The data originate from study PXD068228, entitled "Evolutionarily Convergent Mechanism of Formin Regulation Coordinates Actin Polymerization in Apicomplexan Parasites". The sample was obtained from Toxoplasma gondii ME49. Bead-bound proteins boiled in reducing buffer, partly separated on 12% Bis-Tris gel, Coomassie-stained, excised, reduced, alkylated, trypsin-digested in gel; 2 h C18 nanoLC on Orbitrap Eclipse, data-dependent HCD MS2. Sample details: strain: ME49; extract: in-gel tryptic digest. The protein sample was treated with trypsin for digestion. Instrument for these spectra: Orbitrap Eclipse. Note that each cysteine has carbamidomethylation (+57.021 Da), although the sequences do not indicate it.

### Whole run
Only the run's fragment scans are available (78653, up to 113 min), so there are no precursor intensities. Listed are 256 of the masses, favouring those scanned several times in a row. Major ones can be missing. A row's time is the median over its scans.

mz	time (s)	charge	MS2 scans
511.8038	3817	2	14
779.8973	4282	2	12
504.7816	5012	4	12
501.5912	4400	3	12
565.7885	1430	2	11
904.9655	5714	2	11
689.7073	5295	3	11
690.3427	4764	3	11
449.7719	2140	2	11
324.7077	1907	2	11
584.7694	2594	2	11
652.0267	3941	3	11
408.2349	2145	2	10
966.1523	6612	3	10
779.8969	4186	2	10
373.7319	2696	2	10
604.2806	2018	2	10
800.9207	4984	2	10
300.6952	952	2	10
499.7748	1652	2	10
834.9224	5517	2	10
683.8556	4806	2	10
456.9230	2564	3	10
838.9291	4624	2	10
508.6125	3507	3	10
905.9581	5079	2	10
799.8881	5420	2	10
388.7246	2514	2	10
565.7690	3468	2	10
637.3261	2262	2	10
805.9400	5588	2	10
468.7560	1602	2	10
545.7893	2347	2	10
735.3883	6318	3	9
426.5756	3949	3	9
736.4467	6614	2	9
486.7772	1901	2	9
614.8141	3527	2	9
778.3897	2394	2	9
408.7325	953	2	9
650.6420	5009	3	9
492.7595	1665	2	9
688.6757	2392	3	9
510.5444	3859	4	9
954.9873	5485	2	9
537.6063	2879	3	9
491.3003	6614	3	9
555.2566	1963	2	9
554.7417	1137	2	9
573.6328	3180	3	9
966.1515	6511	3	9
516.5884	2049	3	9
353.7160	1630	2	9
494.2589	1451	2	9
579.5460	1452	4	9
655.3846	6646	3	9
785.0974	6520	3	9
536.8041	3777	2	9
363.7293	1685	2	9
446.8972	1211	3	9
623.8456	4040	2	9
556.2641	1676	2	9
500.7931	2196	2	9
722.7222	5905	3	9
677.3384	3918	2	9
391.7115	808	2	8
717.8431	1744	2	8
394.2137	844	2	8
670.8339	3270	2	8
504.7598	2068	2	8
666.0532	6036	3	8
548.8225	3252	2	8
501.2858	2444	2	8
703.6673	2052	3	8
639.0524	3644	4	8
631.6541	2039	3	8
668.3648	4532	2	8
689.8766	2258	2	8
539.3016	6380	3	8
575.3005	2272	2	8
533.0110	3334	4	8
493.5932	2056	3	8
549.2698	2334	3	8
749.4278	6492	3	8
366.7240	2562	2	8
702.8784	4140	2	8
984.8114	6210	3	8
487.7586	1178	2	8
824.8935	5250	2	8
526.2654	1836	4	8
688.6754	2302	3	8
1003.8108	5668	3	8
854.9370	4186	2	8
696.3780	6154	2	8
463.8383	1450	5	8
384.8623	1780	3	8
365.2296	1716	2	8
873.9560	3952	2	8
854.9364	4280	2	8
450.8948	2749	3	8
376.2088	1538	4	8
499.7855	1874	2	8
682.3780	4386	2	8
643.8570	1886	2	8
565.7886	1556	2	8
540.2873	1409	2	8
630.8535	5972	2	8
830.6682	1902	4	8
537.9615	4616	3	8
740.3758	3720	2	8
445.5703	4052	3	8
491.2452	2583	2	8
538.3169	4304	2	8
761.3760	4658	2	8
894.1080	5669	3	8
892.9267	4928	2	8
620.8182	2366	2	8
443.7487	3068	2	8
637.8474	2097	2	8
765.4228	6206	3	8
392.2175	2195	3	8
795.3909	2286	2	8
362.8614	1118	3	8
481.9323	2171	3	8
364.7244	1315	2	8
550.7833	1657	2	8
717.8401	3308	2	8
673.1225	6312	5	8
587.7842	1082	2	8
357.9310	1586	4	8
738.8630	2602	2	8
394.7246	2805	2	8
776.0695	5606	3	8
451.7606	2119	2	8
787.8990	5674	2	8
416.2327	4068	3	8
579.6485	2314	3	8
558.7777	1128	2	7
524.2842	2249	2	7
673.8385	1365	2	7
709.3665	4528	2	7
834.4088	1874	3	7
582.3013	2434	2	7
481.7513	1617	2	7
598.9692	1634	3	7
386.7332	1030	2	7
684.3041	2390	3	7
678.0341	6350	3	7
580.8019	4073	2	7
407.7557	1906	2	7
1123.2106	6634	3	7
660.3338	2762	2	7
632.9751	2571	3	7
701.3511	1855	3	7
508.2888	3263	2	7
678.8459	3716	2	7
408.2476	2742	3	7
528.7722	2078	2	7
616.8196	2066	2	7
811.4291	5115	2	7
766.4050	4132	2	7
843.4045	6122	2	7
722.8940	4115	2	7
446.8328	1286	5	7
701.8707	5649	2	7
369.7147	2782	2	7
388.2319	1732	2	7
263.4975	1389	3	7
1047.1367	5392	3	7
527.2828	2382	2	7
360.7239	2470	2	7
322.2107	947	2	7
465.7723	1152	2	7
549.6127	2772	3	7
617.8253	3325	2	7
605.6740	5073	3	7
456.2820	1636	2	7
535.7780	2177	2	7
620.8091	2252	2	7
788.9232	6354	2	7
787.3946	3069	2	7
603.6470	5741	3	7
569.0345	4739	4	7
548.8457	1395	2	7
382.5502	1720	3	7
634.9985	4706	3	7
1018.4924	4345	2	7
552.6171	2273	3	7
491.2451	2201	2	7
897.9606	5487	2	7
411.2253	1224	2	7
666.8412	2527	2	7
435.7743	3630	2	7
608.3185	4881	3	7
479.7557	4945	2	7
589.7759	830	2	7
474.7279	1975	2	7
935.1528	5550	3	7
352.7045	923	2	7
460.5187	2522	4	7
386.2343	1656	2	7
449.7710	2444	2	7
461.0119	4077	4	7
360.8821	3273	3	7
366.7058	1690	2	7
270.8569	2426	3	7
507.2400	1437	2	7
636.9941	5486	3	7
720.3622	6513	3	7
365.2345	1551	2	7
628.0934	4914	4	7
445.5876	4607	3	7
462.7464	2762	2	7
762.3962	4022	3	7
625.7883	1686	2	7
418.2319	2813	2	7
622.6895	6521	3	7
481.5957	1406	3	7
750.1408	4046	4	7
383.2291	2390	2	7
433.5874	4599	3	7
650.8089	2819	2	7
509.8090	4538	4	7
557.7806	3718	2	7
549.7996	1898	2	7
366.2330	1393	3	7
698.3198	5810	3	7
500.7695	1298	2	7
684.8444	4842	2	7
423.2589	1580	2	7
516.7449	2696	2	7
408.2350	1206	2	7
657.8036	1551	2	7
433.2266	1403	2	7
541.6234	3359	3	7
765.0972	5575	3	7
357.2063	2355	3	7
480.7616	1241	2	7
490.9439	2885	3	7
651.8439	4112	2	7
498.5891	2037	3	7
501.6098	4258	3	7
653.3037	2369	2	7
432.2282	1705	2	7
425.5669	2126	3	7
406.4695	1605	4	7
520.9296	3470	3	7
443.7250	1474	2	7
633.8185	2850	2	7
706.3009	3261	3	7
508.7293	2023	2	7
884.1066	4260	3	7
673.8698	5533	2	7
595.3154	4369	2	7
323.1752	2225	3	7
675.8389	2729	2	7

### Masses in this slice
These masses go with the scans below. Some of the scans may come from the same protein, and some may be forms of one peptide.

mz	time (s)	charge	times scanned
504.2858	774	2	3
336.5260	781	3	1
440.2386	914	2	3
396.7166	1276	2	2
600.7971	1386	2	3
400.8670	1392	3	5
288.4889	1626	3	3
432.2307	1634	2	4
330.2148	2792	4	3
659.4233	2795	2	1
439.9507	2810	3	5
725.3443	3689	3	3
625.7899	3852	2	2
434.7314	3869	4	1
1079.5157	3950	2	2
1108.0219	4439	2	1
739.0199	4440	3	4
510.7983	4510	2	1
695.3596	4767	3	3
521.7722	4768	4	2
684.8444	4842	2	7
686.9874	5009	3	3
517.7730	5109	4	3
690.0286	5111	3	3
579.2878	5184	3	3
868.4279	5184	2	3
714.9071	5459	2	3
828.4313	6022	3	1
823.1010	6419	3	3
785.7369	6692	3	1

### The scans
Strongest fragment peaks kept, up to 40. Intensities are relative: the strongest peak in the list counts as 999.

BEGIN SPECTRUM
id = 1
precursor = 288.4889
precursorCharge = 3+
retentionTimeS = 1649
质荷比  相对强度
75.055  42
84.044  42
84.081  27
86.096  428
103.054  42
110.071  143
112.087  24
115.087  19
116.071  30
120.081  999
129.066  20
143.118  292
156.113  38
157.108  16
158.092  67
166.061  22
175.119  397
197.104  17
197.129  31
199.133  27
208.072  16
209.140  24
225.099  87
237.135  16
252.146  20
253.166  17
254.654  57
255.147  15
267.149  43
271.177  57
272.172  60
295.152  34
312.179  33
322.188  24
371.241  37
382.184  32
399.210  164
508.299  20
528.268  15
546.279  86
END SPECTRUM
Top hit: GIFFSHR (near certain)
From: Tryptophan--tRNA ligase, cytoplasmic (TGME49_288360, A0A125YPR4)
Assignments: y1 175.119, y2 312.179, y3 399.210, y4 546.279, y1-H2O 157.108, y1-NH3 158.092, y2-NH3 295.152, y3-NH3 382.184, y4-H2O 528.268, a2 143.118, internal SH-CO 197.104, internal SH 225.099, imm. L/I 86.096, imm. H 110.071, imm. R-NH3 112.087, imm. F 120.081

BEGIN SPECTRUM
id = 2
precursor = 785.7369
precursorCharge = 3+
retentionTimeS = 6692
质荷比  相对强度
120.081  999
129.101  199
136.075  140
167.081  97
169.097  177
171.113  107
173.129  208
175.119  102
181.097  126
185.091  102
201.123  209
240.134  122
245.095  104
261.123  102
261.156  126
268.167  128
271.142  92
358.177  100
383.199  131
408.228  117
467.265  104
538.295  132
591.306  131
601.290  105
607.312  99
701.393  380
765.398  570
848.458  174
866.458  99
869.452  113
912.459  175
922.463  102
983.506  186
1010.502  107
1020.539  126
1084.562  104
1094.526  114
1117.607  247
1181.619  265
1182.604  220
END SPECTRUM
Top hit: SAFPAVQAAPSFPTAFPM[Oxidation]IFGGK (very likely)
From: Tryptophan--tRNA ligase, cytoplasmic (TGME49_288360, A0A125YPR4)
Assignments: y3 261.156, y4 408.228, y7 765.398, y7++ 383.199, y8 912.459, y9 983.506, y10 1084.562, y11 1181.619, y11++ 591.306, y1-H2O 129.101, y11-CH4SO 1117.607, b10-H2O 922.463, b11-NH3 1010.502, internal PS-H2O 167.081, internal PA 169.097, internal AV 171.113, internal PS 185.091, internal AAP 240.134, internal PM[Oxidation] 245.095, internal PAV 268.167, internal QAA 271.142, internal PAVQA 467.265, imm. F 120.081

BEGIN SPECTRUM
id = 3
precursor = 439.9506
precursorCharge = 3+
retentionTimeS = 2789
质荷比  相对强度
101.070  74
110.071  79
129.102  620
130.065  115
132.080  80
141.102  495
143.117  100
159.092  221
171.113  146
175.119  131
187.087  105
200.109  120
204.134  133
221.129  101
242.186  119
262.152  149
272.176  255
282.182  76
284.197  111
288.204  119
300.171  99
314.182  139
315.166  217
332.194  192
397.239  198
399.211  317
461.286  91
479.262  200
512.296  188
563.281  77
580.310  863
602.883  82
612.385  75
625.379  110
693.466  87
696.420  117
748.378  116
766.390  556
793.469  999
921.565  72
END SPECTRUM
Top hit: LGLLKPALIHSR (near certain)
From: Tryptophan--tRNA ligase, cytoplasmic (TGME49_288360, A0A125YPR4)
Assignments: y1 175.119, y2 262.152, y3 399.211, y3++ 200.109, y4 512.296, y5 625.379, y6 696.420, y7 793.469, y7++ 397.239, y8 921.565, y8++ 461.286, y11++ 602.883, b2 171.113, b3 284.197, b7 693.466, a2 143.117, internal PAL 282.182, imm. H 110.071
Likely also present: IWTFQGK [z=2] - y2 204.134, b2 300.171, y3 332.194, y4 479.262, y5 580.310, y6 766.390

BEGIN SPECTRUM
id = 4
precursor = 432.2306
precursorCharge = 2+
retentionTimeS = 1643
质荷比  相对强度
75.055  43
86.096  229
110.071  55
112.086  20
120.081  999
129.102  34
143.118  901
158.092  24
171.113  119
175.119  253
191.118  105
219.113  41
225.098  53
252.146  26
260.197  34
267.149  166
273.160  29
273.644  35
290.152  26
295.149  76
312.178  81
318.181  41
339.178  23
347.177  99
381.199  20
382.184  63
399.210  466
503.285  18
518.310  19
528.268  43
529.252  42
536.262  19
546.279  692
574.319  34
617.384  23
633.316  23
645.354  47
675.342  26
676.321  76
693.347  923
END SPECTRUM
Same neutral mass as scan 1, at another charge and at about the same time. The peaks in common include that scan's y1, y2, y3 and y4.
Top hit: GIFFSHR (near certain)
From: Tryptophan--tRNA ligase, cytoplasmic (TGME49_288360, A0A125YPR4)
Assignments: y1 175.119, y2 312.178, y3 399.210, y4 546.279, y4++ 273.644, y5 693.347, y5++ 347.177, b2 171.113, b3 318.181, y1-NH3 158.092, y2-NH3 295.149, y3-H2O 381.199, y3-NH3 382.184, y4-H2O 528.268, y4-NH3 529.252, y5-H2O 675.342, y5-NH3 676.321, a2 143.118, internal SH 225.098, imm. L/I 86.096, imm. H 110.071, imm. R-NH3 112.086, imm. F 120.081

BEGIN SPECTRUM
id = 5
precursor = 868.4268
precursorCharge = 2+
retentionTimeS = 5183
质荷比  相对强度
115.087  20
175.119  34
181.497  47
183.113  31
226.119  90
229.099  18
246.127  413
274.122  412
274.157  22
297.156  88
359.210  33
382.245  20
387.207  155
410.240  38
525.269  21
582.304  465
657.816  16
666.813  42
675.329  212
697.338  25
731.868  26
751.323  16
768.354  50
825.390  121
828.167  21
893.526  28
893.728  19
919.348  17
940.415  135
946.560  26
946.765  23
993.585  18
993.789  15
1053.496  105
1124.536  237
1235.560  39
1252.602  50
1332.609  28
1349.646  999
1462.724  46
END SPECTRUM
Top hit: CLIPQAIDQDPYFR (near certain)
From: Tryptophan--tRNA ligase, cytoplasmic (TGME49_288360, A0A125YPR4)
Assignments: y1 175.119, y4 582.304, y5 697.338, y6 825.390, y7 940.415, y8 1053.496, y9 1124.536, y10 1252.602, y11 1349.646, y11++ 675.329, y12 1462.724, y12++ 731.868, b2 274.122, b3 387.207, y10-NH3 1235.560, y11-NH3 1332.609, y11-NH3++ 666.813, a2 246.127, a3 359.210, internal PQ 226.119, internal PQA 297.156, internal IPQA 410.240, internal PQAID 525.269

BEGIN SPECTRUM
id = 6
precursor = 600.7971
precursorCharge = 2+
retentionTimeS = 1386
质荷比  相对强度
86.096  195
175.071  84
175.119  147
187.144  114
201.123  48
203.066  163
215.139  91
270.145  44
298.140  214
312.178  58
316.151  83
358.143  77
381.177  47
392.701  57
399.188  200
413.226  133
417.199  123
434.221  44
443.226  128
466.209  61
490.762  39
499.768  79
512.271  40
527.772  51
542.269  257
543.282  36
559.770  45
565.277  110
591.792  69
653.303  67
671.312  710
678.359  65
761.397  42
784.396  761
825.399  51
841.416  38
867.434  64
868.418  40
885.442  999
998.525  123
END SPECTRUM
Top hit: DSLTLEETHR (near certain)
From: Tryptophan--tRNA ligase, cytoplasmic (TGME49_288360, A0A125YPR4)
Assignments: y1 175.119, y2 312.178, y3 413.226, y4 542.269, y5 671.312, y6 784.396, y6++ 392.701, y7 885.442, y7++ 443.226, y8 998.525, y8++ 499.768, y9++ 543.282, b2 203.066, b3 316.151, b4 417.199, y5-H2O 653.303, y7-H2O 867.434, y7-NH3 868.418, y7-H2O++ 434.221, y8-H2O++ 490.762, b3-H2O 298.140, b4-H2O 399.188, b5-H2O 512.271, a2 175.071, parent-H2O++ 591.792, internal LT-CO 187.144, internal SL 201.123, internal LT 215.139, imm. L/I 86.096

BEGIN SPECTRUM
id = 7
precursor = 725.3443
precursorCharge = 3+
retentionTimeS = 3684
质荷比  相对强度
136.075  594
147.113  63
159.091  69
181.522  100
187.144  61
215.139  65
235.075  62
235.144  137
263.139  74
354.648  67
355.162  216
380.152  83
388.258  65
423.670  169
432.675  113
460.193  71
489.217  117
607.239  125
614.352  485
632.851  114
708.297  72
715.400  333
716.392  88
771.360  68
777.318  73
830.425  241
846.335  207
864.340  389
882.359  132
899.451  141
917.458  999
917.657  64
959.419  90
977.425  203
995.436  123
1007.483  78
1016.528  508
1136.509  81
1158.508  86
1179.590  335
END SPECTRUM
Top hit: M[Oxidation]SGSVETSSIYVSDTPEQIK (near certain)
From: Tryptophan--tRNA ligase, cytoplasmic (TGME49_288360, A0A125YPR4)
Assignments: y1 147.113, y3 388.258, y5 614.352, y6 715.400, y7 830.425, y8 917.458, y9 1016.528, y10 1179.590, b2 235.075, b6 607.239, b9 882.359, b10 995.436, b11 1158.508, y8-H2O 899.451, b9-H2O 864.340, b10-H2O 977.425, internal YV-CO 235.144, internal YV 263.139, internal PEQ 355.162, imm. Y 136.075

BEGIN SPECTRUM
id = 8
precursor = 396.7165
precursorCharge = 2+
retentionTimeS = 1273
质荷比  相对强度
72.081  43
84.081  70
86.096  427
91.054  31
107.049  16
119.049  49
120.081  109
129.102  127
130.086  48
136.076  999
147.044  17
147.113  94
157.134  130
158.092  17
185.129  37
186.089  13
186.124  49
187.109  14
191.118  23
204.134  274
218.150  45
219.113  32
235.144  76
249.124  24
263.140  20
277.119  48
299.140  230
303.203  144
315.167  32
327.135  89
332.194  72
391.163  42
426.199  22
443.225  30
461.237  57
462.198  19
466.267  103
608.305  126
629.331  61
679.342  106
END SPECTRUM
Top hit: LAFENAK (near certain)
From: Tryptophan--tRNA ligase, cytoplasmic (TGME49_288360, A0A125YPR4)
Assignments: y1 147.113, y2 218.150, y5 608.305, y6 679.342, b2 185.129, b3 332.194, b4 461.237, y1-H2O 129.102, y1-NH3 130.086, y3-NH3 315.167, b4-H2O 443.225, a2 157.134, internal FEN 391.163, internal AFEN 462.198, imm. K-NH3 84.081, imm. L/I 86.096, imm. F 120.081

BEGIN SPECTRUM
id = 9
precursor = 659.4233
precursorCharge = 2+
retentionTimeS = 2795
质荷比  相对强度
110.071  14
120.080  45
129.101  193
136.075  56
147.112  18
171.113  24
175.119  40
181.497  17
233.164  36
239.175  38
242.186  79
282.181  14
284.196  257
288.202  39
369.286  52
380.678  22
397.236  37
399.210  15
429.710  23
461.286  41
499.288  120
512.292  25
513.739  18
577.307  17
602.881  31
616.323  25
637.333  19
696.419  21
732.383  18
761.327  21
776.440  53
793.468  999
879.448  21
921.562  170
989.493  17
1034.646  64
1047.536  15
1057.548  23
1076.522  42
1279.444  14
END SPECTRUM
Same neutral mass as scan 3, at another charge and at about the same time. The peaks in common include scan 3's y3, y4, y6, y7, y7++, y8, y8++ and y11++.
Top hit: LGLLKPALIHSR (near certain)
From: Tryptophan--tRNA ligase, cytoplasmic (TGME49_288360, A0A125YPR4)
Assignments: y1 175.119, y3 399.210, y4 512.292, y6 696.419, y7 793.468, y7++ 397.236, y8 921.562, y8++ 461.286, y9 1034.646, y11++ 602.881, b2 171.113, b3 284.196, y7-NH3 776.440, internal LK 242.186, internal PAL 282.181, imm. H 110.071

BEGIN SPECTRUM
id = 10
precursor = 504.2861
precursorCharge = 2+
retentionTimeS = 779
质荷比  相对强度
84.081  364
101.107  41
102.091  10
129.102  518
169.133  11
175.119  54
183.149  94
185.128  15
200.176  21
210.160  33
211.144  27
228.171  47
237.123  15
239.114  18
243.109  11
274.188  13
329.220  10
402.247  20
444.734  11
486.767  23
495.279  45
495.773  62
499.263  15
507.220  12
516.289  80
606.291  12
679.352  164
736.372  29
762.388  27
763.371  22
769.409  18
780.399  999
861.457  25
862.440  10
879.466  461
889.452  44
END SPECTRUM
Top hit: KVTYNQVR (near certain)
From: Tryptophan--tRNA ligase, cytoplasmic (TGME49_288360, A0A125YPR4)
Assignments: y1 175.119, y2 274.188, y3 402.247, y4 516.289, y5 679.352, y6 780.399, y7 879.466, b2 228.171, b3 329.220, y4-NH3 499.263, y6-H2O 762.388, y6-NH3 763.371, y7-H2O 861.457, y7-NH3 862.440, b2-H2O 210.160, b2-NH3 211.144, a1 101.107, a2 200.176, parent-H2O++ 495.279, parent-NH3++ 495.773, internal NQ 243.109, internal TYNQ 507.220, imm. K-NH3 84.081

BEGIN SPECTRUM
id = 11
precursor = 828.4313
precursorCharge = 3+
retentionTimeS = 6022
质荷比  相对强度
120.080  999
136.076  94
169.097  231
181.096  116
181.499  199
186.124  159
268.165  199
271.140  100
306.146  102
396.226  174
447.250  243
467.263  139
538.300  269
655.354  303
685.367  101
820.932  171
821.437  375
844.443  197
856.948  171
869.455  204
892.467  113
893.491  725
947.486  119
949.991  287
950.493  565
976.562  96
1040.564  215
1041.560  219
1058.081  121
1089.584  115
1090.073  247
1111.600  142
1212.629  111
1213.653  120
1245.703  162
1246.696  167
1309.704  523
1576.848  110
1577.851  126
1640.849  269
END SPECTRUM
Compared with scan 2, this peptide measures about 128.08 Da heavier. Moved by the same mass, divided by the ion's charge: scan 2's y7 to 893.491 (y8 here), y7++ to 447.250 (y8++ here), y8 to 1040.564 (y9 here), y9 to 1111.600 (y10 here), y11 to 1309.704 (y12 here).
Top hit: SAFPAVQAAPSFPTAFPM[Oxidation]IFGGKK (very likely)
From: Tryptophan--tRNA ligase, cytoplasmic (TGME49_288360, A0A125YPR4)
Assignments: y8 893.491, y8++ 447.250, y9 1040.564, y10 1111.600, y12 1309.704, y12++ 655.354, y15 1640.849, y15++ 820.932, y21++ 1089.584, b3 306.146, y9-CH4SO 976.562, y12-CH4SO 1245.703, y15-CH4SO 1576.848, y18-NH3++ 947.486, internal PA 169.097, internal GK 186.124, internal PAV 268.165, internal QAA 271.140, internal PAVQ 396.226, internal PAVQA 467.263, internal PAVQAA 538.300, imm. F 120.080, y9 13C 1041.560, y12-CH4SO 13C 1246.696, y15-CH4SO 13C 1577.851

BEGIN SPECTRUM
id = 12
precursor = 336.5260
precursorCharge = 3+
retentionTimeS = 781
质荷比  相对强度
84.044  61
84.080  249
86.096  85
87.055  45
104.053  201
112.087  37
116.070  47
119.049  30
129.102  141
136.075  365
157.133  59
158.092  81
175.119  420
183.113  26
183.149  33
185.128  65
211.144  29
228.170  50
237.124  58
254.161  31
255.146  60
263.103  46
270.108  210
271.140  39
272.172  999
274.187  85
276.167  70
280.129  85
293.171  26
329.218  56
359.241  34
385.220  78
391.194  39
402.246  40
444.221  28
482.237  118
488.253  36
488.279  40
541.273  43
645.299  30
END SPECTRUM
The same neutral mass as scan 10, at another charge and at about the same time. Recurring here: scan 10's b2, b3, y1, y2 and y3.
Top hit: KVTYNQVR (near certain)
From: Tryptophan--tRNA ligase, cytoplasmic (TGME49_288360, A0A125YPR4)
Assignments: y1 175.119, y2 274.187, y3 402.246, b2 228.170, b3 329.218, y1-NH3 158.092, y3-NH3 385.220, b2-NH3 211.144, imm. Q-NH3 84.044, imm. K-NH3 84.080, imm. N 87.055, imm. R-NH3 112.087, imm. Y 136.075

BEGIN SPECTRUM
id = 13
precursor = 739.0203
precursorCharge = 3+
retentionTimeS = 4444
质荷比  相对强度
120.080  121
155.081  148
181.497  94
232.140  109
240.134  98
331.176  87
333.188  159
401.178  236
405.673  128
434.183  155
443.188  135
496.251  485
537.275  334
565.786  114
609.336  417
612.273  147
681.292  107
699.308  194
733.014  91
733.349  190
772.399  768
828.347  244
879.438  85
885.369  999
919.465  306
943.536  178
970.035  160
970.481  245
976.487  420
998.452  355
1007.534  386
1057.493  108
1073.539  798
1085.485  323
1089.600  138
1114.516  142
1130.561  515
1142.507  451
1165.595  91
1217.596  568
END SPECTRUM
Top hit: REDGPGSEGLSGPGFYLYTGR (near certain)
From: Tryptophan--tRNA ligase, cytoplasmic (TGME49_288360, A0A125YPR4)
Assignments: y2 232.140, y3 333.188, y4 496.251, y5 609.336, y6 772.399, y7 919.465, y8 976.487, y9 1073.539, y9++ 537.275, y10 1130.561, y10++ 565.786, y11 1217.596, b3 401.178, b6 612.273, b7 699.308, b8 828.347, b9 885.369, b9++ 443.188, b10 998.452, b11 1085.485, b12 1142.507, b7-H2O 681.292, b8-H2O++ 405.673, b9-H2O++ 434.183, a11 1057.493, a12 1114.516, parent-H2O+++ 733.014, parent-NH3+++ 733.349, internal GP 155.081, imm. F 120.080

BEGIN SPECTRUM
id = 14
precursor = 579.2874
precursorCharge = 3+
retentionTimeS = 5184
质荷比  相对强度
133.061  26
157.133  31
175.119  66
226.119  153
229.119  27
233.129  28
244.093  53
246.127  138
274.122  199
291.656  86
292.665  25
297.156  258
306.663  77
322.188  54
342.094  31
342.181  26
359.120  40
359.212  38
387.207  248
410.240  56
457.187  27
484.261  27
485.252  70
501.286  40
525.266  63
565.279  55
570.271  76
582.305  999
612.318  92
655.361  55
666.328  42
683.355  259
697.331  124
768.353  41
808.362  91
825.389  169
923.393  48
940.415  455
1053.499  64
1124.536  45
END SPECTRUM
The same neutral mass as scan 5, at another charge and at about the same time. Recurring here: that scan's b3, y1, y4, y5, y6, y7, y8 and y9.
Top hit: CLIPQAIDQDPYFR (near certain)
From: Tryptophan--tRNA ligase, cytoplasmic (TGME49_288360, A0A125YPR4)
Assignments: y1 175.119, y2 322.188, y3 485.252, y4 582.305, y4++ 291.656, y5 697.331, y6 825.389, y7 940.415, y8 1053.499, y9 1124.536, b2 274.122, b3 387.207, b4 484.261, b5 612.318, b6 683.355, y4-NH3 565.279, y6-NH3 808.362, y7-NH3 923.393, b6-NH3 666.328, a2 246.127, a3 359.212, a6 655.361, internal PQ 226.119, internal ID 229.119, internal DQ 244.093, internal PQA 297.156, internal DQD 359.120, internal IPQA 410.240, internal PQAID 525.266

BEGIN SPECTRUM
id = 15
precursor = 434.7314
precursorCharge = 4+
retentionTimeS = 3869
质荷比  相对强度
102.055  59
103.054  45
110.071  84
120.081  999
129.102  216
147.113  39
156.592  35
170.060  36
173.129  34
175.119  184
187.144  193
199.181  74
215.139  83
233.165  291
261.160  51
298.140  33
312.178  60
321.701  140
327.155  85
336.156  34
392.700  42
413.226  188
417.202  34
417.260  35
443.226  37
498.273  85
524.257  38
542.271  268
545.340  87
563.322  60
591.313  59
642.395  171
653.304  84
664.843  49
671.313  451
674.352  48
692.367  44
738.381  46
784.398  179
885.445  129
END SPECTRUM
Relative to scan 6, this peptide measures about 535.32 Da heavier. The peaks in common include that scan's y2, y3, y4, y5, y6, y6++, y7 and y7++. Moved by the same mass: that scan's b2 to 738.381 (b6 here).
Top hit: FLFKDSLTLEETHR (near certain)
From: Tryptophan--tRNA ligase, cytoplasmic (TGME49_288360, A0A125YPR4)
Assignments: y1 175.119, y2 312.178, y2++ 156.592, y3 413.226, y4 542.271, y5 671.313, y5++ 336.156, y6 784.398, y6++ 392.700, y7 885.445, y7++ 443.226, y11++ 664.843, b2 261.160, b6 738.381, y4-H2O 524.257, y5-H2O 653.304, y5-H2O++ 327.155, a2 233.165, internal LT-CO 187.144, internal LT 215.139, internal DSLT 417.202, imm. E 102.055, imm. H 110.071, imm. F 120.081

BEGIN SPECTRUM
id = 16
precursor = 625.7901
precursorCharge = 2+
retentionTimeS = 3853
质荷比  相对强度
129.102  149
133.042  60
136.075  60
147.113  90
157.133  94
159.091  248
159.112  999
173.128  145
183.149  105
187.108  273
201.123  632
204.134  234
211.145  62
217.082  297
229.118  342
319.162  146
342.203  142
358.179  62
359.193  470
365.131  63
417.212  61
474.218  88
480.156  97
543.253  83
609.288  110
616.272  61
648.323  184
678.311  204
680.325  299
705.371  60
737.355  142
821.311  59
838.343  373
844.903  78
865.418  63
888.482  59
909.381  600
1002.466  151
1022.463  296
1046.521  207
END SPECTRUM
Top hit: DIIACGFDPDK (near certain)
From: Tryptophan--tRNA ligase, cytoplasmic (TGME49_288360, A0A125YPR4)
Assignments: y1 147.113, y3 359.193, y4 474.218, y6 678.311, y7 838.343, y8 909.381, y9 1022.463, b2 229.118, b3 342.203, y1-H2O 129.102, y7-NH3 821.311, a2 201.123, internal CGF 365.131, internal CGFD 480.156, imm. C(cam) 133.042

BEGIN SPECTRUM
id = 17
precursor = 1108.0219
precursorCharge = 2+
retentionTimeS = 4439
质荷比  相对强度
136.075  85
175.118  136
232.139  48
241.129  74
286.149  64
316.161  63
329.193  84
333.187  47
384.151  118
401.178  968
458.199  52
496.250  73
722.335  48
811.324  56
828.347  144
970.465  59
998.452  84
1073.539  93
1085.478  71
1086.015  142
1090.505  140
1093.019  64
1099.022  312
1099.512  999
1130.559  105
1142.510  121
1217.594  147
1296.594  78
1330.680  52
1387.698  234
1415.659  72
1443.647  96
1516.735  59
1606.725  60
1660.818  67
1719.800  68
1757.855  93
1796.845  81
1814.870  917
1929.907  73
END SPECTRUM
The same neutral mass as scan 13, at another charge and at about the same time. The peaks in common include scan 13's b11, b12, y2, y3, y4, y9, y10 and y11.
Top hit: REDGPGSEGLSGPGFYLYTGR (near certain)
From: Tryptophan--tRNA ligase, cytoplasmic (TGME49_288360, A0A125YPR4)
Assignments: y1 175.118, y2 232.139, y3 333.187, y4 496.250, y9 1073.539, y10 1130.559, y11 1217.594, y12 1330.680, y13 1387.698, y14 1516.735, y16 1660.818, y17 1757.855, y18 1814.870, y19 1929.907, b2 286.149, b3 401.178, b4 458.199, b8 828.347, b10 998.452, b11 1085.478, b12 1142.510, b14 1296.594, b15 1443.647, b15++ 722.335, b16 1606.725, b17 1719.800, y3-NH3 316.161, y18-H2O 1796.845, b3-NH3 384.151, b8-NH3 811.324, a15 1415.659, parent-H2O++ 1099.022, parent-NH3++ 1099.512, imm. Y 136.075

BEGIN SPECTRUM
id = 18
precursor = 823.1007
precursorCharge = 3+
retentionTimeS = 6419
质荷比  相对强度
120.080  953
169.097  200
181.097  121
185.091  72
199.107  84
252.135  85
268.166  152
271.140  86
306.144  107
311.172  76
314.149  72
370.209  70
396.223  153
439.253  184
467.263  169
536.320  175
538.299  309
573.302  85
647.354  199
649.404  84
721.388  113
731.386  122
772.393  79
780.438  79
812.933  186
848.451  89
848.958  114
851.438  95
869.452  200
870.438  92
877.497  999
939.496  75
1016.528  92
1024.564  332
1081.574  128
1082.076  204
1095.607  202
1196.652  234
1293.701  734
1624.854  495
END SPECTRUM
Against scan 11, this peptide measures about 15.99 Da lighter. Shared peaks include scan 11's b3. Shifted by that mass, divided by the ion's charge: scan 11's y8 to 877.497, y8++ to 439.253, y9 to 1024.564, y10 to 1095.607, y12 to 1293.701.
Top hit: SAFPAVQAAPSFPTAFPMIFGGKK (near certain)
From: Tryptophan--tRNA ligase, cytoplasmic (TGME49_288360, A0A125YPR4)
Assignments: y5 536.320, y6 649.404, y7 780.438, y8 877.497, y8++ 439.253, y9 1024.564, y10 1095.607, y11 1196.652, y12 1293.701, y12++ 647.354, y15 1624.854, y15++ 812.933, y16++ 848.451, y21++ 1081.574, y21+++ 721.388, b3 306.144, b6 573.302, b8 772.393, y18-NH3++ 939.496, internal PA 169.097, internal PT-H2O 181.097, internal PS 185.091, internal PT 199.107, internal PAV 268.166, internal QAA 271.140, internal AVQA 370.209, internal PAVQ 396.223, internal PAVQA 467.263, internal PAVQAA 538.299, imm. F 120.080, y16++ 13C 848.958, y21++ 13C 1082.076

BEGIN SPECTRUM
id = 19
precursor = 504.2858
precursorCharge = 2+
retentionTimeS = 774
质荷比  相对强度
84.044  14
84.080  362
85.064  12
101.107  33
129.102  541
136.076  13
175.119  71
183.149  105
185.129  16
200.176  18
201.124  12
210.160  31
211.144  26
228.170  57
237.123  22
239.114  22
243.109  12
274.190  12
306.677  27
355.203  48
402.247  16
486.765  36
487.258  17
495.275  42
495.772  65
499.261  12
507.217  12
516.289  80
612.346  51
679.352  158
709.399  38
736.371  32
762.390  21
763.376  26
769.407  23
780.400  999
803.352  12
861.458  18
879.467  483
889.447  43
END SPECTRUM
Same precursor as scan 10 and at about the same time. Shared peaks include that scan's b2, y1, y2, y3, y4, y5, y6 and y7.
Top hit: KVTYNQVR (near certain)
From: Tryptophan--tRNA ligase, cytoplasmic (TGME49_288360, A0A125YPR4)
Assignments: y1 175.119, y2 274.190, y3 402.247, y4 516.289, y5 679.352, y6 780.400, y7 879.467, b2 228.170, y4-NH3 499.261, y6-H2O 762.390, y6-NH3 763.376, y7-H2O 861.458, b2-H2O 210.160, b2-NH3 211.144, a1 101.107, a2 200.176, parent-H2O++ 495.275, parent-NH3++ 495.772, internal VT 201.124, internal NQ 243.109, internal TYNQ 507.217, imm. Q-NH3 84.044, imm. K-NH3 84.080, imm. Y 136.076

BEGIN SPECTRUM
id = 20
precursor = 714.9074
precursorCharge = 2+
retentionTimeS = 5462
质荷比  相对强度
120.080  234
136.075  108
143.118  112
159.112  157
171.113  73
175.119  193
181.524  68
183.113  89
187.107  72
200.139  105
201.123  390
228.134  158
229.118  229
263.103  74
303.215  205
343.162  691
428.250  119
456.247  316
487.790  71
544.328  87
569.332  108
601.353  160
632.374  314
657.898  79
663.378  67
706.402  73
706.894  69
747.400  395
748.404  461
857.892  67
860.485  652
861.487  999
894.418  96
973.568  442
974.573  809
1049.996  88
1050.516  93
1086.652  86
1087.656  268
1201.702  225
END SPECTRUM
Top hit: DLNLLLDSLEKR (near certain)
From: Tryptophan--tRNA ligase, cytoplasmic (TGME49_288360, A0A125YPR4)
Assignments: y1 175.119, y2 303.215, y5 632.374, y6 747.400, y7 860.485, y8 973.568, y9 1086.652, b2 229.118, b3 343.162, b4 456.247, b5 569.332, a2 201.123, a4 428.250, internal LN-CO 200.139, internal LN 228.134

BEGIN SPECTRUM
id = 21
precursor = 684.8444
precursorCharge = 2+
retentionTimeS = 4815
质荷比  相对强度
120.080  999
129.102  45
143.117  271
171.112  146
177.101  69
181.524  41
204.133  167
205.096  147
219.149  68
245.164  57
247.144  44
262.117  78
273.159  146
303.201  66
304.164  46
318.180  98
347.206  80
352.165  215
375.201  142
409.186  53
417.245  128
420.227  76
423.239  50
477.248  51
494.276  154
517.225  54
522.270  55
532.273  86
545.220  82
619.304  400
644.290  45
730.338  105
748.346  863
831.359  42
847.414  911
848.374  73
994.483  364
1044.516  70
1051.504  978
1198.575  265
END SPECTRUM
Top hit: GLFGFVESDNVGK (near certain)
From: Tryptophan--tRNA ligase, cytoplasmic (TGME49_288360, A0A125YPR4)
Assignments: y2 204.133, y3 303.201, y4 417.245, y5 532.273, y6 619.304, y7 748.346, y8 847.414, y9 994.483, y10 1051.504, y11 1198.575, b2 171.112, b3 318.180, b4 375.201, b5 522.270, y1-H2O 129.102, y7-H2O 730.338, a2 143.117, a4 347.206, a5 494.276, internal FG-CO 177.101, internal FG 205.096, internal FV-CO 219.149, internal FV 247.144, internal GFV 304.164, internal FGF 352.165, imm. F 120.080

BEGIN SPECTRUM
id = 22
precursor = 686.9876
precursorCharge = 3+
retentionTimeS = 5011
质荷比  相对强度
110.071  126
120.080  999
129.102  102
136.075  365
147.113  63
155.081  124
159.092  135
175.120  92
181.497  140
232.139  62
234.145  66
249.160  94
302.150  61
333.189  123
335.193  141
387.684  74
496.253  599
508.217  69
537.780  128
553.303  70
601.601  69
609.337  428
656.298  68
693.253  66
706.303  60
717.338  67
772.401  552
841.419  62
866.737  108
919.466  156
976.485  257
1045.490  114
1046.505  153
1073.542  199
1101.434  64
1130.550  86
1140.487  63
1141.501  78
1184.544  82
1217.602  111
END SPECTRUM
Relative to scan 17, this peptide measures about 156.09 Da lighter. The peaks in common include scan 17's y1, y2, y3, y4, y9, y10 and y11. Shifted by that mass: scan 17's b14 to 1140.487 (b13 here).
Top hit: EDGPGSEGLSGPGFYLYTGR (near certain)
From: Tryptophan--tRNA ligase, cytoplasmic (TGME49_288360, A0A125YPR4)
Assignments: y1 175.120, y2 232.139, y3 333.189, y4 496.253, y5 609.337, y6 772.401, y7 919.466, y8 976.485, y9 1073.542, y10 1130.550, y11 1217.602, b13 1140.487, internal GP 155.081, internal PGF 302.150, imm. F 120.080, imm. Y 136.075

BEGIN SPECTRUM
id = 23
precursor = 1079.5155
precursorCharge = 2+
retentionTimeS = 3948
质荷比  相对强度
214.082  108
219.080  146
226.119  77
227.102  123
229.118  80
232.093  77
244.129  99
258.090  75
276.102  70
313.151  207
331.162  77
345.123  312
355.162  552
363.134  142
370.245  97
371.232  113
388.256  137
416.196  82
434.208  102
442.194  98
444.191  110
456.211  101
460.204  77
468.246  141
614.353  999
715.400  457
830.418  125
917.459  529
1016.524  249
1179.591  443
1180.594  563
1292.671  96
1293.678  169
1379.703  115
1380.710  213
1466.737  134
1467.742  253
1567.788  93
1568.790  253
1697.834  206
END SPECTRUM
Compared with scan 7, the neutral mass is about 15.99 Da lighter. Recurring here: scan 7's y3, y5, y6, y8, y9 and y10. Shifted by that mass: scan 7's b2 to 219.080.
Top hit: MSGSVETSSIYVSDTPEQIK (near certain)
From: Tryptophan--tRNA ligase, cytoplasmic (TGME49_288360, A0A125YPR4)
Assignments: y3 388.256, y5 614.353, y6 715.400, y8 917.459, y9 1016.524, y10 1179.591, y11 1292.671, y12 1379.703, y13 1466.737, y14 1567.788, b2 219.080, b3 276.102, b4 363.134, y3-H2O 370.245, y3-NH3 371.232, b3-H2O 258.090, b4-H2O 345.123, b5-H2O 444.191, internal SGS-H2O 214.082, internal GSV-H2O 226.119, internal PE 227.102, internal VE 229.118, internal SGS 232.093, internal GSV 244.129, internal SGSV 331.162, internal PEQ 355.162, internal TPEQ 456.211, internal PEQI 468.246, y10 13C 1180.594

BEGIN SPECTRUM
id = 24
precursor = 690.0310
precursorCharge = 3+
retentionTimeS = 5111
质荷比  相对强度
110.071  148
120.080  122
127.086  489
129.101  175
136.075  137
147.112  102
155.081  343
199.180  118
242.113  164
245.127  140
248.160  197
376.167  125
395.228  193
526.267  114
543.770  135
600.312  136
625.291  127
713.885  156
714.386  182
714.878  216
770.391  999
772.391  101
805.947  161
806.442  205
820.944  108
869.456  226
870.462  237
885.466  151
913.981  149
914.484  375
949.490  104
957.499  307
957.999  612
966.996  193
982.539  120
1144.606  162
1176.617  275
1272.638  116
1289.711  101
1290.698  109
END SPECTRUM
Top hit: GPSSEALHIGHLVPFMFTK (near certain)
From: Tryptophan--tRNA ligase, cytoplasmic (TGME49_288360, A0A125YPR4)
Assignments: y1 147.112, y2 248.160, y3 395.228, y4 526.267, y6 770.391, y7 869.456, y8 982.539, y10 1176.617, y11 1289.711, y12++ 713.885, y14++ 805.947, y15++ 870.462, y16++ 913.981, y17++ 957.499, b2 155.081, b3 242.113, b11++ 543.770, b12++ 600.312, y1-H2O 129.101, a2 127.086, internal PF 245.127, internal PFM 376.167, imm. H 110.071, imm. F 120.080, y12++ 13C 714.386, y14++ 13C 806.442, y17++ 13C 957.999

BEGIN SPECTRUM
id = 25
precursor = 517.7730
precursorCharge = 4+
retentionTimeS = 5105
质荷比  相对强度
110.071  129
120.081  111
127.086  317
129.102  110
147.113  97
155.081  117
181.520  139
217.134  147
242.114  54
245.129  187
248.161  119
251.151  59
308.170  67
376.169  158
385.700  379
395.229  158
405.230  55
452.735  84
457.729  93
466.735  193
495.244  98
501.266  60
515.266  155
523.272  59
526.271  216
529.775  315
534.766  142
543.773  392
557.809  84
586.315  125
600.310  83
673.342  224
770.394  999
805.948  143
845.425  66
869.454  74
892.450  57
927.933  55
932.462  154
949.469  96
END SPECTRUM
The same neutral mass as scan 24, in a different charge state and at about the same time. Shared peaks include scan 24's b12++, y1, y2, y3, y4, y6, y7 and y14++.
Top hit: GPSSEALHIGHLVPFMFTK (near certain)
From: Tryptophan--tRNA ligase, cytoplasmic (TGME49_288360, A0A125YPR4)
Assignments: y1 147.113, y2 248.161, y3 395.229, y4 526.271, y5 673.342, y6 770.394, y6++ 385.700, y7 869.454, y14++ 805.948, b2 155.081, b3 242.114, b9 892.450, b10 949.469, b11++ 543.773, b12++ 600.310, y1-H2O 129.102, b11-H2O++ 534.766, a2 127.086, internal PF-CO 217.134, internal PF 245.129, internal LH 251.151, internal HIG 308.170, internal PFM 376.169, imm. H 110.071, imm. F 120.081

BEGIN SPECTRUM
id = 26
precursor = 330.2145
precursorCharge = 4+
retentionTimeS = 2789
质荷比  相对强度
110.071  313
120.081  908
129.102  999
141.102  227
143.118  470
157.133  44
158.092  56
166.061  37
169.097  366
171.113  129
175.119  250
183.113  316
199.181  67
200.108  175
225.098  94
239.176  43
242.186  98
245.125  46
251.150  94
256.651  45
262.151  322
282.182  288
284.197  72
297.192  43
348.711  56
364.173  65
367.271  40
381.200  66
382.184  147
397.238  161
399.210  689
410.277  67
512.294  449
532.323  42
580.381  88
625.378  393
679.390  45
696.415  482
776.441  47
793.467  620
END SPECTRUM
The same neutral mass as scan 3, at another charge and at about the same time. Recurring here: scan 3's y2, y3, y3++, y4, y5, y6, y7 and y7++.
Top hit: LGLLKPALIHSR (near certain)
From: Tryptophan--tRNA ligase, cytoplasmic (TGME49_288360, A0A125YPR4)
Assignments: y1 175.119, y2 262.151, y3 399.210, y3++ 200.108, y4 512.294, y4++ 256.651, y5 625.378, y6 696.415, y6++ 348.711, y7 793.467, y7++ 397.238, b2 171.113, b3 284.197, y1-NH3 158.092, y2-NH3 245.125, y3-H2O 381.200, y3-NH3 382.184, y6-NH3 679.390, y7-NH3 776.441, a2 143.118, internal PA-CO 141.102, internal PA 169.097, internal HS 225.098, internal LK 242.186, internal IH 251.150, internal PAL 282.182, internal KPA 297.192, internal LKPA 410.277, internal PALIH 532.323, imm. H 110.071

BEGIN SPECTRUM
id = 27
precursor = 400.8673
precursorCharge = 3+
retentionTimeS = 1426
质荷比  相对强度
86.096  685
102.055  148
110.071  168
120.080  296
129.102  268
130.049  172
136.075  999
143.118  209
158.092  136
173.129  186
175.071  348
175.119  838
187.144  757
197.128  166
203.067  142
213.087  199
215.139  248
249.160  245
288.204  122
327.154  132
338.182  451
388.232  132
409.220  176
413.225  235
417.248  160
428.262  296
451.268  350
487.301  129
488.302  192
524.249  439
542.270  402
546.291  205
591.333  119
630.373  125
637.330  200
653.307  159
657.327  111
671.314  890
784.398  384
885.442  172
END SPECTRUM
Same neutral mass as scan 6, at another charge. Recurring here: that scan's b2, y1, y3, y4, y5, y6 and y7.
Top hit: DSLTLEETHR (near certain)
From: Tryptophan--tRNA ligase, cytoplasmic (TGME49_288360, A0A125YPR4)
Assignments: y1 175.119, y3 413.225, y4 542.270, y5 671.314, y6 784.398, y7 885.442, b2 203.067, y1-NH3 158.092, y5-H2O 653.307, y5-H2O++ 327.154, a2 175.071, internal LT-CO 187.144, internal LT-H2O 197.128, internal LT 215.139, imm. L/I 86.096, imm. E 102.055, imm. H 110.071

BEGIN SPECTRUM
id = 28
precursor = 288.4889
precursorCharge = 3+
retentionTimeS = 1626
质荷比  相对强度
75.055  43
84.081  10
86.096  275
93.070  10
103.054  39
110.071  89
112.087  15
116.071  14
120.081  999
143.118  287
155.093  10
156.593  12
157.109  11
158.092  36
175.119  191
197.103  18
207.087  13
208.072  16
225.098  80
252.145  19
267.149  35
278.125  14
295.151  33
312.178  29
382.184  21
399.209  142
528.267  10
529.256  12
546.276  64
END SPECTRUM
The same precursor as scan 1 and at about the same time. Recurring here: scan 1's y1, y2, y3 and y4.
Top hit: GIFFSHR (near certain)
From: Tryptophan--tRNA ligase, cytoplasmic (TGME49_288360, A0A125YPR4)
Assignments: y1 175.119, y2 312.178, y2++ 156.593, y3 399.209, y4 546.276, y1-H2O 157.109, y1-NH3 158.092, y2-NH3 295.151, y3-NH3 382.184, y4-H2O 528.267, y4-NH3 529.256, a2 143.118, internal SH-CO 197.103, internal SH-H2O 207.087, internal SH 225.098, imm. L/I 86.096, imm. H 110.071, imm. R-NH3 112.087, imm. F 120.081

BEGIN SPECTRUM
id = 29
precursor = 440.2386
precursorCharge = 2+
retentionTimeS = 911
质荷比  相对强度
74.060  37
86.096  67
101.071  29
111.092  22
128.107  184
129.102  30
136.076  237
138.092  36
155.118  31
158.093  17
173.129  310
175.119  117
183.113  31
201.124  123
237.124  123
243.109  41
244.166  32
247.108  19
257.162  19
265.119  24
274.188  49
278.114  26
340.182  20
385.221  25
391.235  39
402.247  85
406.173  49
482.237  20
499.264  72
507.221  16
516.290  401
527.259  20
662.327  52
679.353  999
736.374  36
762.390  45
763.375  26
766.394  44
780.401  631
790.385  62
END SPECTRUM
Relative to scan 12, this peptide measures about 128.09 Da lighter. The peaks in common include scan 12's y1, y2 and y3. Moved by the same mass: scan 12's b3 to 201.124 (b2 here).
Top hit: VTYNQVR (near certain)
From: Tryptophan--tRNA ligase, cytoplasmic (TGME49_288360, A0A125YPR4)
Assignments: y1 175.119, y2 274.188, y3 402.247, y4 516.290, y5 679.353, y5++ 340.182, y6 780.401, b2 201.124, y1-NH3 158.093, y2-NH3 257.162, y3-NH3 385.221, y4-NH3 499.264, y5-NH3 662.327, y6-H2O 762.390, y6-NH3 763.375, b2-H2O 183.113, a2 173.129, internal TY-CO 237.124, internal NQ 243.109, internal TY-H2O 247.108, internal TY 265.119, internal YN 278.114, internal YNQ 406.173, internal TYNQ 507.221, imm. T 74.060, imm. Q 101.071, imm. Y 136.076

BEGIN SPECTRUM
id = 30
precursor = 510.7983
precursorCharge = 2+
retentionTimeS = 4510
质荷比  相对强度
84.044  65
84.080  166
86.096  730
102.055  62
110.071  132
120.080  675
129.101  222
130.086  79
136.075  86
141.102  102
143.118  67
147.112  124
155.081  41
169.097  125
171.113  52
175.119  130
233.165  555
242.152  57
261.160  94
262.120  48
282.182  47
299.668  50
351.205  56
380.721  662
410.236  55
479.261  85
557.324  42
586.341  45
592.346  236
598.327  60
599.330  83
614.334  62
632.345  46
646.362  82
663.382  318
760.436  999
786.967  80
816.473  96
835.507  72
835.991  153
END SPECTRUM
Top hit: FIPALQGFK (near certain)
From: Tryptophan--tRNA ligase, cytoplasmic (TGME49_288360, A0A125YPR4)
Assignments: y1 147.112, y3 351.205, y4 479.261, y5 592.346, y6 663.382, y7 760.436, y7++ 380.721, b2 261.160, y1-H2O 129.101, y1-NH3 130.086, y6-NH3 646.362, a2 233.165, internal PA-CO 141.102, internal PA 169.097, internal LQ 242.152, internal IPA 282.182, internal PALQGF 614.334, imm. Q-NH3 84.044, imm. K-NH3 84.080, imm. L/I 86.096, imm. F 120.080

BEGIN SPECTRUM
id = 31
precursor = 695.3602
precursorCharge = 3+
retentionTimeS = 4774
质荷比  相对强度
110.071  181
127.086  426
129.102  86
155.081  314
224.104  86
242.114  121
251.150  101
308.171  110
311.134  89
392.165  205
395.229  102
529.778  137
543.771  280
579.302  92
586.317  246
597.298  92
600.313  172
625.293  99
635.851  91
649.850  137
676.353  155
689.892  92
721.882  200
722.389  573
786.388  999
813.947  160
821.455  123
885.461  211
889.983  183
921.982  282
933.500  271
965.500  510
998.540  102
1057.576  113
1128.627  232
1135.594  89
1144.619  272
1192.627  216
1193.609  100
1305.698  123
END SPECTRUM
Compared with scan 24, this peptide measures about 15.99 Da heavier. Recurring here: scan 24's b2, b3, b11++, b12++ and y3. Shifted by that mass: that scan's y6 to 786.388, y7 to 885.461, y8 to 998.540, y10 to 1192.627, y11 to 1305.698.
Top hit: GPSSEALHIGHLVPFM[Oxidation]FTK (near certain)
From: Tryptophan--tRNA ligase, cytoplasmic (TGME49_288360, A0A125YPR4)
Assignments: y3 395.229, y6 786.388, y7 885.461, y8 998.540, y9 1135.594, y10 1192.627, y11 1305.698, y12++ 721.882, y14++ 813.947, y16++ 921.982, y17++ 965.500, y18+++ 676.353, b2 155.081, b3 242.114, b11++ 543.771, b12++ 600.313, b13++ 649.850, y1-H2O 129.102, y6-CH4SO 722.389, y7-CH4SO 821.455, y10-CH4SO 1128.627, y16-CH4SO++ 889.983, y17-CH4SO++ 933.500, b3-H2O 224.104, b4-H2O 311.134, a2 127.086, internal LH 251.150, internal HIG 308.171, internal PFM[Oxidation] 392.165, imm. H 110.071

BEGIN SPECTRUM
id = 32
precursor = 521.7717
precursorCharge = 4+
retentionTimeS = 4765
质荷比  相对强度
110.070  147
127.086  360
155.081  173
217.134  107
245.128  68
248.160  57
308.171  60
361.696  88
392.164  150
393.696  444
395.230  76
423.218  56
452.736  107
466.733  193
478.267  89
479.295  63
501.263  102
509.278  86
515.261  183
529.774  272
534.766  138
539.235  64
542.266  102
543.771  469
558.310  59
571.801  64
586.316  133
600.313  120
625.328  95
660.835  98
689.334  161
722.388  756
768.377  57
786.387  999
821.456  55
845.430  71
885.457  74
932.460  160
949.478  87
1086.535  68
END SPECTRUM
Same neutral mass as scan 31, at another charge and at about the same time. The peaks in common include that scan's b2, b11++, b12++, y3, y6 and y7.
Top hit: GPSSEALHIGHLVPFM[Oxidation]FTK (near certain)
From: Tryptophan--tRNA ligase, cytoplasmic (TGME49_288360, A0A125YPR4)
Assignments: y2 248.160, y3 395.230, y4 542.266, y5 689.334, y6 786.387, y6++ 393.696, y7 885.457, b2 155.081, b10 949.478, b11 1086.535, b11++ 543.771, b12++ 600.313, b16++ 845.430, y4-CH4SO 478.267, y6-CH4SO 722.388, y6-H2O 768.377, y6-CH4SO++ 361.696, y7-CH4SO 821.456, b11-H2O++ 534.766, a2 127.086, internal PF-CO 217.134, internal PF 245.128, internal HIG 308.171, internal PFM[Oxidation] 392.164, internal PFM[Oxidation]F 539.235, imm. H 110.070

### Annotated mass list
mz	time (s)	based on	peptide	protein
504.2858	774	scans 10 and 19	KVTYNQVR	Tryptophan--tRNA ligase, cytoplasmic (A0A125YPR4)
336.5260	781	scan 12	KVTYNQVR	Tryptophan--tRNA ligase, cytoplasmic (A0A125YPR4)
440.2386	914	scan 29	VTYNQVR	Tryptophan--tRNA ligase, cytoplasmic (A0A125YPR4)
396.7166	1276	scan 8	LAFENAK	Tryptophan--tRNA ligase, cytoplasmic (A0A125YPR4)
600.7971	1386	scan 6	DSLTLEETHR	Tryptophan--tRNA ligase, cytoplasmic (A0A125YPR4)
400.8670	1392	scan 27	DSLTLEETHR	Tryptophan--tRNA ligase, cytoplasmic (A0A125YPR4)
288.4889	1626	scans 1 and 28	GIFFSHR	Tryptophan--tRNA ligase, cytoplasmic (A0A125YPR4)
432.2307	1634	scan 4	GIFFSHR	Tryptophan--tRNA ligase, cytoplasmic (A0A125YPR4)
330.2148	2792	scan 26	LGLLKPALIHSR	Tryptophan--tRNA ligase, cytoplasmic (A0A125YPR4)
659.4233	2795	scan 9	LGLLKPALIHSR	Tryptophan--tRNA ligase, cytoplasmic (A0A125YPR4)
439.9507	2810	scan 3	LGLLKPALIHSR	Tryptophan--tRNA ligase, cytoplasmic (A0A125YPR4)
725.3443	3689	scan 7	M[Oxidation]SGSVETSSIYVSDTPEQIK	Tryptophan--tRNA ligase, cytoplasmic (A0A125YPR4)
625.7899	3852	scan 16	DIIACGFDPDK	Tryptophan--tRNA ligase, cytoplasmic (A0A125YPR4)
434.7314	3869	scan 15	FLFKDSLTLEETHR	Tryptophan--tRNA ligase, cytoplasmic (A0A125YPR4)
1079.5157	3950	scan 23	MSGSVETSSIYVSDTPEQIK	Tryptophan--tRNA ligase, cytoplasmic (A0A125YPR4)
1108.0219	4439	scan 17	REDGPGSEGLSGPGFYLYTGR	Tryptophan--tRNA ligase, cytoplasmic (A0A125YPR4)
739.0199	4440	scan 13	REDGPGSEGLSGPGFYLYTGR	Tryptophan--tRNA ligase, cytoplasmic (A0A125YPR4)
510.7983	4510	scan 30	FIPALQGFK	Tryptophan--tRNA ligase, cytoplasmic (A0A125YPR4)
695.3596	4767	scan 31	GPSSEALHIGHLVPFM[Oxidation]FTK	Tryptophan--tRNA ligase, cytoplasmic (A0A125YPR4)
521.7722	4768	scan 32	GPSSEALHIGHLVPFM[Oxidation]FTK	Tryptophan--tRNA ligase, cytoplasmic (A0A125YPR4)
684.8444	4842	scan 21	GLFGFVESDNVGK	Tryptophan--tRNA ligase, cytoplasmic (A0A125YPR4)
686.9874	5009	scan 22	EDGPGSEGLSGPGFYLYTGR	Tryptophan--tRNA ligase, cytoplasmic (A0A125YPR4)
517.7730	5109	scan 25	GPSSEALHIGHLVPFMFTK	Tryptophan--tRNA ligase, cytoplasmic (A0A125YPR4)
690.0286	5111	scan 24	GPSSEALHIGHLVPFMFTK	Tryptophan--tRNA ligase, cytoplasmic (A0A125YPR4)
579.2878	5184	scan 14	CLIPQAIDQDPYFR	Tryptophan--tRNA ligase, cytoplasmic (A0A125YPR4)
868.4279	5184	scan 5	CLIPQAIDQDPYFR	Tryptophan--tRNA ligase, cytoplasmic (A0A125YPR4)
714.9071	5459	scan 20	DLNLLLDSLEKR	Tryptophan--tRNA ligase, cytoplasmic (A0A125YPR4)
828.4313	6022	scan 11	SAFPAVQAAPSFPTAFPM[Oxidation]IFGGKK	Tryptophan--tRNA ligase, cytoplasmic (A0A125YPR4)
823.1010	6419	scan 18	SAFPAVQAAPSFPTAFPMIFGGKK	Tryptophan--tRNA ligase, cytoplasmic (A0A125YPR4)
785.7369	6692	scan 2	SAFPAVQAAPSFPTAFPM[Oxidation]IFGGK	Tryptophan--tRNA ligase, cytoplasmic (A0A125YPR4)

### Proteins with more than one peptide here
- Scans 1, 2, 3, 4, 5, 6, 7, 8, 9, 10, 11, 12, 13, 14, 15, 16, 17, 18, 19, 20, 21, 22, 23, 24, 25, 26, 27, 28, 29, 30, 31 and 32: 18 peptides of Tryptophan--tRNA ligase, cytoplasmic (TGME49_288360, A0A125YPR4). These scans cover residues 333-351, 360-399, 419-450, 473-517, 521-534, 543-563 and 566-585 of its 689 residues.